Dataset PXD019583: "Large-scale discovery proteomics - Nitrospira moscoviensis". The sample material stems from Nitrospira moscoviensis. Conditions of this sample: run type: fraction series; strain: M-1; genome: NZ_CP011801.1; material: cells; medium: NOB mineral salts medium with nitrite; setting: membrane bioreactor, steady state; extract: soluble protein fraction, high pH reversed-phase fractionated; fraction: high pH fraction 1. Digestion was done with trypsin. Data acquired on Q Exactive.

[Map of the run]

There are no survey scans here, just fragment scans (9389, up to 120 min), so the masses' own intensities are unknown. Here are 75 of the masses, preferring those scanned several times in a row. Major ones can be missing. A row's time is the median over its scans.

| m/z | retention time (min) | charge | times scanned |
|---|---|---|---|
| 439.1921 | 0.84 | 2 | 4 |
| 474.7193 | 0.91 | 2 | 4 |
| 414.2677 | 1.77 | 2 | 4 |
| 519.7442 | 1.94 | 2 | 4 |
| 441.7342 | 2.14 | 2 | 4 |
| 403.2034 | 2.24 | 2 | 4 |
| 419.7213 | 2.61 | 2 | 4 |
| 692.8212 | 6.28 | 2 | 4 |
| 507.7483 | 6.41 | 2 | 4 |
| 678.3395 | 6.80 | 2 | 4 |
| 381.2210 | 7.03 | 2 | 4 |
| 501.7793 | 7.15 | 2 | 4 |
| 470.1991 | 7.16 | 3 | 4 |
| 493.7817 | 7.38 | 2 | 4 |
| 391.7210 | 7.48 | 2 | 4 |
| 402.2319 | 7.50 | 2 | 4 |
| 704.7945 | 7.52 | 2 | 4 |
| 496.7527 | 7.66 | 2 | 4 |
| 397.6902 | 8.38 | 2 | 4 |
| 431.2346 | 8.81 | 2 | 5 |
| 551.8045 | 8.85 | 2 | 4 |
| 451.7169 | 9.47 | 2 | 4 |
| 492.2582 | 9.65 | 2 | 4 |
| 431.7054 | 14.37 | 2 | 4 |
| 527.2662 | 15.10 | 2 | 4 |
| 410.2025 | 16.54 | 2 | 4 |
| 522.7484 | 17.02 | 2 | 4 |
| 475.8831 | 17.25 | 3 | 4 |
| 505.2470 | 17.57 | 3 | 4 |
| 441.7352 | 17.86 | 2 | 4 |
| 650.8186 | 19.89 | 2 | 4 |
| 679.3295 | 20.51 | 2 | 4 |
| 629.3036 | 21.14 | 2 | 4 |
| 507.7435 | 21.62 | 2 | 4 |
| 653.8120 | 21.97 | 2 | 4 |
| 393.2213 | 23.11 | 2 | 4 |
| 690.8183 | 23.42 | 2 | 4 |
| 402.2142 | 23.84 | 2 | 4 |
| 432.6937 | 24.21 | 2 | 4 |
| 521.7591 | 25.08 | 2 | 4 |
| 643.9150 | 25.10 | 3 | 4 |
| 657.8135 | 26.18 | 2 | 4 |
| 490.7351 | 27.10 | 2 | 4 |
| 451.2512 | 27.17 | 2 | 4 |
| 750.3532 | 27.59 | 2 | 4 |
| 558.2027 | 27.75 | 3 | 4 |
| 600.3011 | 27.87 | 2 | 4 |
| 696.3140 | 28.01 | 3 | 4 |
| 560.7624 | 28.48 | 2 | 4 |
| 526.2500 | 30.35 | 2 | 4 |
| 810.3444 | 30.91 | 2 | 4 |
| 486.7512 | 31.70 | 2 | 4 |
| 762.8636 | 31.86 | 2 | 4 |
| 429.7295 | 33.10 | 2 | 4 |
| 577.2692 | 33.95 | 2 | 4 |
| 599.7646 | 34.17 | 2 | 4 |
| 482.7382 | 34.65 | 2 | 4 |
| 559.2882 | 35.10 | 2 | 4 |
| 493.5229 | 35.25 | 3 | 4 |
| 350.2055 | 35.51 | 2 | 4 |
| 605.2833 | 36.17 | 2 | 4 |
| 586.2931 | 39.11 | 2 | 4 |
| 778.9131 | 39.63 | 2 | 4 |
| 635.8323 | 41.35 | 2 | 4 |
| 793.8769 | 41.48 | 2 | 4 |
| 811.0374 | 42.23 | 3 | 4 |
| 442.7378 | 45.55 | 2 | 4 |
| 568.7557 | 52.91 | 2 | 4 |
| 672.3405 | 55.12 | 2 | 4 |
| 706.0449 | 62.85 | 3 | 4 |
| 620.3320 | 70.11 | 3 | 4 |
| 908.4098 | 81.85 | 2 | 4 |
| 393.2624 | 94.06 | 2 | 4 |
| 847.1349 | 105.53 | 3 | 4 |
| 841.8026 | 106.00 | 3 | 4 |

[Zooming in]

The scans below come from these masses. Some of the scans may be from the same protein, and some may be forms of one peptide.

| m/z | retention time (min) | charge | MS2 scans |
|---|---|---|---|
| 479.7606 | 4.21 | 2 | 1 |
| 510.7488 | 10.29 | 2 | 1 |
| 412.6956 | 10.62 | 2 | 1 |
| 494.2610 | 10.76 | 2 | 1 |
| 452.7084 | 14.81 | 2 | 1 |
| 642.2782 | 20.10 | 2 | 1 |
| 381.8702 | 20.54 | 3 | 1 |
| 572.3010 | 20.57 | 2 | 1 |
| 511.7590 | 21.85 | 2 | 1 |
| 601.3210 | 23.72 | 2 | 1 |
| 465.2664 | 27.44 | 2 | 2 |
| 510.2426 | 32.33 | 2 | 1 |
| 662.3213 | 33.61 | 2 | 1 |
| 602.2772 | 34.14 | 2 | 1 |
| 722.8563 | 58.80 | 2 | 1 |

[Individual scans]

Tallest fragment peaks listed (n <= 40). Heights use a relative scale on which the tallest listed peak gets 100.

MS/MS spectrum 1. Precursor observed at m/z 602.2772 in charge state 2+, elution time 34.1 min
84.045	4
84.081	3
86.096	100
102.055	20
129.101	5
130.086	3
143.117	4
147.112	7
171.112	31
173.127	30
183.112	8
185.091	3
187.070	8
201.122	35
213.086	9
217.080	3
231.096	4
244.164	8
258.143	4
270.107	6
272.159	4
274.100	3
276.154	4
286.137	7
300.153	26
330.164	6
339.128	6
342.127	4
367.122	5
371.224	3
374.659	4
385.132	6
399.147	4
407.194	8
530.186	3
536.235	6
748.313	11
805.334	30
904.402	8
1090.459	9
Peaks accounted for: 147.112 = y1 +K, 276.154 = y2 +E, 407.194 = y3 +M, 536.235 = y4 +E, 748.313 = y6 +PD, 374.659 = y6^2, 805.334 = y7 +G, 904.402 = y8 +V, 1090.459 = y10 +GE, 171.112 = b2 +IG, 300.153 = b3 +E, 129.101 = y1-H2O, 130.086 = y1-NH3, 258.143 = y2-H2O, 143.117 = a2, 272.159 = a3, 185.091 = int(PD-CO), 187.070 = int(GE), 213.086 = int(PD), 270.107 = int(GPD), 286.137 = int(GEV), 342.127 = int(PDE), 399.147 = int(GPDE), 84.045 = Imm-E-H2O, 84.081 = Imm-K-NH3, 86.096 = Imm-L/I, 102.055 = Imm-E
Plausible peptides:
#1 IGEVGPDEMEK: firm, 99%
From: Energy-dependent translational throttle protein EttA (yjjK, A0A0K2GK24)

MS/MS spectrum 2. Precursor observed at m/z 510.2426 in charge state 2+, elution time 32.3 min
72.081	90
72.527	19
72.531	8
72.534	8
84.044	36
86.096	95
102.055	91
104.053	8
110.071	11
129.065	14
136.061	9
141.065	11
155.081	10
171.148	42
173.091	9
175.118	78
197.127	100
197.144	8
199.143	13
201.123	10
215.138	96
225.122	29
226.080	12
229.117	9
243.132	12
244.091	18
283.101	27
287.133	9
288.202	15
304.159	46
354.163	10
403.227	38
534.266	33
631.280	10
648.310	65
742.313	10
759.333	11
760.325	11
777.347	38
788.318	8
Peaks accounted for: 175.118 = y1 +R, 304.159 = y2 +E, 403.227 = y3 +V, 534.266 = y4 +M, 648.310 = y5 +N, 777.347 = y6 +E, 243.132 = b2 +EL, 287.133 = y2-NH3, 631.280 = y5-NH3, 759.333 = y6-H2O, 760.325 = y6-NH3, 225.122 = b2-H2O, 354.163 = b3-H2O, 102.055 = a1, 215.138 = a2, 201.123 = int(VE-CO), 226.080 = int(EN-H2O), 229.117 = int(VE), 244.091 = int(EN), 72.081 = Imm-V, 84.044 = Imm-E-H2O, 86.096 = Imm-L/I, 104.053 = Imm-M
Plausible peptides:
#1 ELENMVER: firm, 98%
From: Acetoacetate metabolism regulatory protein AtoC (atoC, A0A0K2GCK2)

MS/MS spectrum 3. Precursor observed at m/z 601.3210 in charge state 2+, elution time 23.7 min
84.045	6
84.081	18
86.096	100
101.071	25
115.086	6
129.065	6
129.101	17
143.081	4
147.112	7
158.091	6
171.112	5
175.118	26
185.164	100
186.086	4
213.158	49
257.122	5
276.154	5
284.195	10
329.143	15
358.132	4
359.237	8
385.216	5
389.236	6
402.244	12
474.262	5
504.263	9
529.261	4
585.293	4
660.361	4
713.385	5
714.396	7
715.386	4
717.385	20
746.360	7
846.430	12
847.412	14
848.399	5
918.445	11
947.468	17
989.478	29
Peaks accounted for: 147.112 = y1 +K, 276.154 = y2 +E, 389.236 = y3 +L, 504.263 = y4 +D, 746.360 = y6 +NQ, 847.412 = y7 +T, 918.445 = y8 +A, 989.478 = y9 +A, 213.158 = b2 +IV, 284.195 = b3 +A, 129.101 = y1-H2O, 185.164 = a2, 115.086 = int(AA-CO), 143.081 = int(AA), 171.112 = int(VA), 358.132 = int(NQD), 84.045 = Imm-E-H2O, 84.081 = Imm-K-NH3, 86.096 = Imm-L/I, 101.071 = Imm-Q
Plausible peptides:
#1 IVAATNQDLEK: firm, 99%
From: Acetoacetate metabolism regulatory protein AtoC (atoC, A0A0K2GCK2)
Another precursor seems to contribute: AGQTEGSVDLAR, charge 2, m/z 602.30; its peaks: 129.065 = b2, 175.118 = y1, 257.122 = b3, 359.237 = y3, 474.262 = y4, 660.361 = y6, 717.385 = y7, 846.430 = y8, 947.468 = y9

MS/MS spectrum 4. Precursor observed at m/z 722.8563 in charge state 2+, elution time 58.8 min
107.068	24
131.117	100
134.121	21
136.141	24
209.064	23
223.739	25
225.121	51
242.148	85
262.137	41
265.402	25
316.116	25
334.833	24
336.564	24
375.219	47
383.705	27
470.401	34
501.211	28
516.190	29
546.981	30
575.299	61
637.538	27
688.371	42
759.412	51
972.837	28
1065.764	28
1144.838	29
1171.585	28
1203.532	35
Peaks accounted for: 262.137 = y2 +DK, 375.219 = y3 +L, 575.299 = y5 +AE, 688.371 = y6 +L, 759.412 = y7 +A, 242.148 = b2 +LQ, 225.121 = b2-NH3
Plausible peptides:
#1 LQEDAEALAELDK: good, 90%
From: Putative NHL repeat protein (NITMOv2_1342, A0A0K2G9Z7)

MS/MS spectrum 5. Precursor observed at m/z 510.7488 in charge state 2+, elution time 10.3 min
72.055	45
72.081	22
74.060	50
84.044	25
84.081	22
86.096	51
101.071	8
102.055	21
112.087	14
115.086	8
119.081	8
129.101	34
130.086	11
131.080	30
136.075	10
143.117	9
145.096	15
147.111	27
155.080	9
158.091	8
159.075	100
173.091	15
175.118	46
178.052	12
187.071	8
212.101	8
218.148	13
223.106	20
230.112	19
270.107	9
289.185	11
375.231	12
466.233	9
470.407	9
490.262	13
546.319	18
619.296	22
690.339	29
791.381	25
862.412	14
Peaks accounted for: 175.118 = y1 +R, 375.231 = y3 +TV, 490.262 = y4 +D, 619.296 = y5 +E, 690.339 = y6 +A, 791.381 = y7 +T, 862.412 = y8 +A, 159.075 = b2 +TG, 230.112 = b3 +A, 158.091 = y1-NH3, 212.101 = b3-H2O, 74.060 = a1, 131.080 = a2, 145.096 = int(AT-CO), 155.080 = int(AT-H2O), 173.091 = int(AT), 72.081 = Imm-V, 84.044 = Imm-E-H2O, 102.055 = Imm-E, 112.087 = Imm-R-NH3
Plausible peptides:
#1 TGATAEDTVR: firm, 99%
From: VWFA domain-containing protein (NITMOv2_4068, A0A0K2GIM2)

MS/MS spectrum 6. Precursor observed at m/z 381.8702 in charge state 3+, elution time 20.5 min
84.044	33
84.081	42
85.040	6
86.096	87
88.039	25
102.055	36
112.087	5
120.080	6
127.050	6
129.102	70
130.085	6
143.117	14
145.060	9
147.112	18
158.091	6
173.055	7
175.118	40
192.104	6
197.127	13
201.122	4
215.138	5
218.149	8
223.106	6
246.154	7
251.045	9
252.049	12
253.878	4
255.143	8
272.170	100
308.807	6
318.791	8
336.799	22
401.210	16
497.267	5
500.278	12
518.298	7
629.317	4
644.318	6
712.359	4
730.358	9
Peaks accounted for: 175.118 = y1 +R, 272.170 = y2 +P, 401.210 = y3 +E, 500.278 = y4 +V, 629.317 = y5 +E, 730.358 = y6 +T, 173.055 = b2 +DG, 644.318 = b6, 158.091 = y1-NH3, 255.143 = y2-NH3, 192.104 = y3-H2O^2, 712.359 = y6-H2O, 497.267 = b5-H2O, 88.039 = a1, 145.060 = a2, 84.044 = Imm-E-H2O, 84.081 = Imm-K-NH3, 86.096 = Imm-L/I, 102.055 = Imm-E, 112.087 = Imm-R-NH3
Plausible peptides:
#1 DGLKTEVEPR: firm, 99%
From: Uncharacterized protein (NITMOv2_1642, A0A088N9J8)

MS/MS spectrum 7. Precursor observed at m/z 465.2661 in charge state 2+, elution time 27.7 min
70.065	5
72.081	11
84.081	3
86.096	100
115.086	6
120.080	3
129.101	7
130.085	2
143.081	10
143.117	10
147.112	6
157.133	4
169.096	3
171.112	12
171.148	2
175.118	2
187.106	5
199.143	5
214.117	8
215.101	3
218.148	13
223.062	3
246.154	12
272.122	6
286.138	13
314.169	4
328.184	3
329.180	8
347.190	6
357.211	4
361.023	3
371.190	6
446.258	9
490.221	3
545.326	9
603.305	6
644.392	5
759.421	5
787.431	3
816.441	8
Peaks accounted for: 147.112 = y1 +K, 218.148 = y2 +A, 347.190 = y3 +E, 446.258 = y4 +V, 545.326 = y5 +V, 644.392 = y6 +V, 759.421 = y7 +D, 816.441 = y8 +G, 171.112 = b2 +LG, 286.138 = b3 +D, 129.101 = y1-H2O, 130.085 = y1-NH3, 329.180 = y3-H2O, 143.117 = a2, 171.148 = int(VV-CO), 187.106 = int(DV-CO), 199.143 = int(VV), 215.101 = int(DV), 272.122 = int(GDV), 314.169 = int(DVV), 328.184 = int(VVE), 371.190 = int(GDVV), 72.081 = Imm-V, 84.081 = Imm-K-NH3, 86.096 = Imm-L/I
Plausible peptides:
#1 LGDVVVEAK: firm, 99%
From: Energy-dependent translational throttle protein EttA (yjjK, A0A0K2GK24)

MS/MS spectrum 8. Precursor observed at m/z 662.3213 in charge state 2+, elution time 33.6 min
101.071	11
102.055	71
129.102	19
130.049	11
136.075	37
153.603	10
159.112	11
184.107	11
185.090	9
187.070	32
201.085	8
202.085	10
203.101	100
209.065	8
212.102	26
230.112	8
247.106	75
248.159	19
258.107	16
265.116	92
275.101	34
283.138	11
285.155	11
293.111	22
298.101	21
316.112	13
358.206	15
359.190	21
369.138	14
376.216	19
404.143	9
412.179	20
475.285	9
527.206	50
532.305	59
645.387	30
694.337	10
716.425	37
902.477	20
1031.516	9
Peaks accounted for: 248.159 = y2 +TK, 376.216 = y3 +Q, 475.285 = y4 +V, 532.305 = y5 +G, 645.387 = y6 +I, 716.425 = y7 +A, 293.111 = b2 +EY, 129.102 = y1-H2O, 358.206 = y3-H2O, 359.190 = y3-NH3, 275.101 = b2-H2O, 404.143 = b3-H2O, 102.055 = a1, 265.116 = a2, 187.070 = int(EG), 201.085 = int(EA), 212.102 = int(QT-H2O), 230.112 = int(QT), 258.107 = int(GEA), 285.155 = int(GVQ), 298.101 = int(EGE-H2O), 316.112 = int(EGE), 101.071 = Imm-Q, 136.075 = Imm-Y
Plausible peptides:
#1 EYEGEAIGVQTK: firm, 99%
From: Radical SAM superfamily protein (NITMOv2_0499, A0A0K2G7N6)

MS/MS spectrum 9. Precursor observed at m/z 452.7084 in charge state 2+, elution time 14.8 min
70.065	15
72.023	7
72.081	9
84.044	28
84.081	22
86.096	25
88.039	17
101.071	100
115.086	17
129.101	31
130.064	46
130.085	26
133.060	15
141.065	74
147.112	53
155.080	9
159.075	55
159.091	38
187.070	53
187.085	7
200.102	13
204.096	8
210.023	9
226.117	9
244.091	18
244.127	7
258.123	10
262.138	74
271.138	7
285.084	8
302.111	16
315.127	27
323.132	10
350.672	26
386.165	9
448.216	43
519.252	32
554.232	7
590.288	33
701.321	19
Peaks accounted for: 147.112 = y1 +K, 262.138 = y2 +D, 448.216 = y3 +W, 519.252 = y4 +A, 590.288 = y5 +A, 187.070 = b2 +AD, 315.127 = b3 +Q, 386.165 = b4 +A, 129.101 = y1-H2O, 130.085 = y1-NH3, 244.127 = y2-H2O, 701.321 = y6-NH3, 350.672 = y6-H2O^2, 159.075 = a2, 200.102 = int(QA), 244.091 = int(DQ), 258.123 = int(AW), 271.138 = int(QAA), 302.111 = int(WD), 84.044 = Imm-Q-NH3, 84.081 = Imm-K-NH3, 88.039 = Imm-D, 101.071 = Imm-Q, 159.091 = Imm-W
Plausible peptides:
#1 ADQAAWDK: firm, 99%
From: Osmotically inducible, stress-inducible membrane protein (osmC, A0A0K2GCW1)

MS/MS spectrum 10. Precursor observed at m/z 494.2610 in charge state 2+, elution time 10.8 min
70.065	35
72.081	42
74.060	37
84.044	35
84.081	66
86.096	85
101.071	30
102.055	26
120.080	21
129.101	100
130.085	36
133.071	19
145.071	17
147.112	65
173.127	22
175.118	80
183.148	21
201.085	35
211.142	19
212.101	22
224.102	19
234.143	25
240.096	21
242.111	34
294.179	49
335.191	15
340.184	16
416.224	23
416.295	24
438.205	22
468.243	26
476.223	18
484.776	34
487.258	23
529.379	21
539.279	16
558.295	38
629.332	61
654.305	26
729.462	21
Peaks accounted for: 175.118 = y1 +R, 416.224 = y4 +GPS, 487.258 = y5 +A, 558.295 = y6 +A, 629.332 = b8, 242.111 = b3-H2O, 70.065 = Imm-P, 72.081 = Imm-V, 74.060 = Imm-T
Plausible peptides:
#1 GTTVAAAGPSR: firm, 99%
From: Putative Imidazolonepropionase (NITMOv2_1037, A0A0K2G946)

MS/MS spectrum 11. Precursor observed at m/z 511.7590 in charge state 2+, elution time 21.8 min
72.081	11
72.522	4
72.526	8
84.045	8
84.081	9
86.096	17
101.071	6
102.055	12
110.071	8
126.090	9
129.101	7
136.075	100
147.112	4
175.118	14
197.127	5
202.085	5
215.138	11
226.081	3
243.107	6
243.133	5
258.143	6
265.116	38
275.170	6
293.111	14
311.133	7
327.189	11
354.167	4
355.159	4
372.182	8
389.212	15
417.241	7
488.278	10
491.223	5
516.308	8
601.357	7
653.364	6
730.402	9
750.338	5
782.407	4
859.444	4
Peaks accounted for: 147.112 = y1 +K, 275.170 = y2 +Q, 389.212 = y3 +N, 488.278 = y4 +V, 601.357 = y5 +L, 730.402 = y6 +E, 859.444 = y7 +E, 293.111 = b2 +YE, 129.101 = y1-H2O, 258.143 = y2-NH3, 372.182 = y3-NH3, 265.116 = a2, 215.138 = int(EL-CO), 243.107 = int(NQ), 243.133 = int(EL), 72.081 = Imm-V, 84.045 = Imm-E-H2O, 84.081 = Imm-K-NH3, 86.096 = Imm-L/I, 101.071 = Imm-Q, 102.055 = Imm-E, 136.075 = Imm-Y
Plausible peptides:
#1 YEELVNQK: firm, 99%
From: Energy-dependent translational throttle protein EttA (yjjK, A0A0K2GK24)

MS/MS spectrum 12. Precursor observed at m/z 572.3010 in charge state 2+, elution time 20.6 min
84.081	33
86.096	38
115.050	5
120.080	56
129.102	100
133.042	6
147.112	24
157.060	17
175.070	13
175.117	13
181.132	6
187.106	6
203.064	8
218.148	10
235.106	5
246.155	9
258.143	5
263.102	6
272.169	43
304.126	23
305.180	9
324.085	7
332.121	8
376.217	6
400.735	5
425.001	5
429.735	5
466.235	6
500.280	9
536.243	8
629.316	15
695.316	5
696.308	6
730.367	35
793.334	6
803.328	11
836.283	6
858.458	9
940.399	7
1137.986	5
Same neutral mass as scan 6, in a different charge state and at about the same time. Shared peaks include that scan's y1, y2, y4, y5 and y6.
Peaks accounted for: 175.117 = y1 +R, 272.169 = y2 +P, 500.280 = y4 +VE, 629.316 = y5 +E, 730.367 = y6 +T, 858.458 = y7 +K, 429.735 = y7^2, 258.143 = b5^2, 84.081 = Imm-K-NH3, 86.096 = Imm-L/I
Plausible peptides:
#1 DGLKTEVEPR: firm, 99%
From: Uncharacterized protein (NITMOv2_1642, A0A088N9J8)

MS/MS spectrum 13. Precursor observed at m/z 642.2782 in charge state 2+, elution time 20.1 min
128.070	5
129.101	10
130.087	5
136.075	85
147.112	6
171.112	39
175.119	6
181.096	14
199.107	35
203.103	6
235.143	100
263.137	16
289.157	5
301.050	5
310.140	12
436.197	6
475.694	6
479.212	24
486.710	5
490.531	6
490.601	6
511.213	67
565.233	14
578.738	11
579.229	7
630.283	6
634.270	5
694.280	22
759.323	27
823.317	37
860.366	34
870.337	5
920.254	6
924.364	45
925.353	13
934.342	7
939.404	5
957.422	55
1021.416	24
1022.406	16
Peaks accounted for: 175.119 = y1 +R, 289.157 = y2 +N, 436.197 = y3 +M[Oxidation], 565.233 = y4 +E, 694.280 = y5 +E, 823.317 = y6 +E, 924.364 = y7 +T, 1021.416 = y8 +P, 511.213 = y8^2, 263.137 = b2 +YV, 630.283 = y5-CH4SO, 759.323 = y6-CH4SO, 860.366 = y7-CH4SO, 957.422 = y8-CH4SO, 479.212 = y8-CH4SO^2, 235.143 = a2, 171.112 = int(PT-CO), 181.096 = int(PT-H2O), 199.107 = int(PT), 136.075 = Imm-Y
Plausible peptides:
#1 YVPTEEEM[Oxidation]NR: firm, 99%
From: Putative NHL repeat protein (NITMOv2_1342, A0A0K2G9Z7)

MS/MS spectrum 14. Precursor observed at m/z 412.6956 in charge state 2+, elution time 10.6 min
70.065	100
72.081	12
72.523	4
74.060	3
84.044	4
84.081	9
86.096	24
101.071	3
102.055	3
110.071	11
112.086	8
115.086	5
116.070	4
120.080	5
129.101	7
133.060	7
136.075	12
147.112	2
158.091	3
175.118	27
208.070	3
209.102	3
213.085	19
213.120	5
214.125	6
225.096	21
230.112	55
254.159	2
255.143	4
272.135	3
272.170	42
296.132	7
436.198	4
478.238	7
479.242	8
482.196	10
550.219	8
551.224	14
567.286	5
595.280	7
Peaks accounted for: 133.060 = y1 +N, 230.112 = y2 +P, 225.096 = b2 +SH, 296.132 = b3 +A, 482.196 = b5 +EG, 595.280 = b6 +L, 213.085 = y2-NH3, 567.286 = a6, 209.102 = int(HA), 70.065 = Imm-P, 84.044 = Imm-E-H2O, 86.096 = Imm-L/I, 102.055 = Imm-E, 110.071 = Imm-H
Plausible peptides:
#1 SHAEGLPN: good, 95%
From: Acetoacetate metabolism regulatory protein AtoC (atoC, A0A0K2GCK2)

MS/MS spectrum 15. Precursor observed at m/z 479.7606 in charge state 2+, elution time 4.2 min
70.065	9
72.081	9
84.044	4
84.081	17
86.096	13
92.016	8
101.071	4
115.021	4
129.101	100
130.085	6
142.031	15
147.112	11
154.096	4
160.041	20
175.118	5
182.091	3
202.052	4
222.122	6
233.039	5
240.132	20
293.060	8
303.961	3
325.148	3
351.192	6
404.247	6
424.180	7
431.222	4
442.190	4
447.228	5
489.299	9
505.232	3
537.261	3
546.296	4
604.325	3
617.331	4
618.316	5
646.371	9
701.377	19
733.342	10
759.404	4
Peaks accounted for: 147.112 = y1 +K, 489.299 = y5, 604.325 = y6 +D, 701.377 = y7 +P, 351.192 = y7^2, 129.101 = y1-H2O, 130.085 = y1-NH3, 240.132 = b2-H2O, 442.190 = int(PDAGT), 70.065 = Imm-P, 84.044 = Imm-E-H2O, 84.081 = Imm-K-NH3, 86.096 = Imm-L/I
Plausible peptides:
#1 EKPDAGTIK: firm, 99%
From: Energy-dependent translational throttle protein EttA (yjjK, A0A0K2GK24)

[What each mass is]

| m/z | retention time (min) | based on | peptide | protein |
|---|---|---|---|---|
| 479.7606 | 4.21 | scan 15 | EKPDAGTIK | yjjK |
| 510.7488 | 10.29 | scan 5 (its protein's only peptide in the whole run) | TGATAEDTVR | VWFA domain-containing protein (A0A0K2GIM2) (rests on one peptide) |
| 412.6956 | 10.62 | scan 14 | SHAEGLPN | atoC |
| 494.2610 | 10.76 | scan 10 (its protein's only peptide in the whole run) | GTTVAAAGPSR | Putative Imidazolonepropionase (A0A0K2G946) (rests on one peptide) |
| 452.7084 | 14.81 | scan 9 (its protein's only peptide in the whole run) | ADQAAWDK | osmC (rests on one peptide) |
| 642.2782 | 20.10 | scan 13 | YVPTEEEM[Oxidation]NR | Putative NHL repeat protein (A0A0K2G9Z7) |
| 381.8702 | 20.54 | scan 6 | DGLKTEVEPR | Uncharacterized protein (A0A088N9J8) |
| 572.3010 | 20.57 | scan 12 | DGLKTEVEPR | Uncharacterized protein (A0A088N9J8) |
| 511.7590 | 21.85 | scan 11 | YEELVNQK | yjjK |
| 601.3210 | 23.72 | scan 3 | IVAATNQDLEK | atoC |
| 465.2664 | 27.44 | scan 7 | LGDVVVEAK | yjjK |
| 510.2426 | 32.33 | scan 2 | ELENMVER | atoC |
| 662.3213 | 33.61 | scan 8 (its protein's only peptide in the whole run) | EYEGEAIGVQTK | Radical SAM superfamily protein (A0A0K2G7N6) (rests on one peptide) |
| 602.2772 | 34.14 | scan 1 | IGEVGPDEMEK | yjjK |
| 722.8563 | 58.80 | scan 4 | LQEDAEALAELDK | Putative NHL repeat protein (A0A0K2G9Z7) |

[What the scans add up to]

- Scans 1, 7, 11 and 15: 4 peptides of Energy-dependent translational throttle protein EttA (yjjK, A0A0K2GK24). These scans cover residues 115-125, 299-306, 324-332 and 378-386 of its 560 residues.
- Scans 2, 3 and 14: 3 peptides of Acetoacetate metabolism regulatory protein AtoC (atoC, A0A0K2GCK2). These scans cover residues 280-290, 363-370 and 463-470 of its 470 residues.
- Scans 4 and 13: 2 peptides of Putative NHL repeat protein (NITMOv2_1342, A0A0K2G9Z7). These scans cover residues 437-446 and 970-982 of its 989 residues.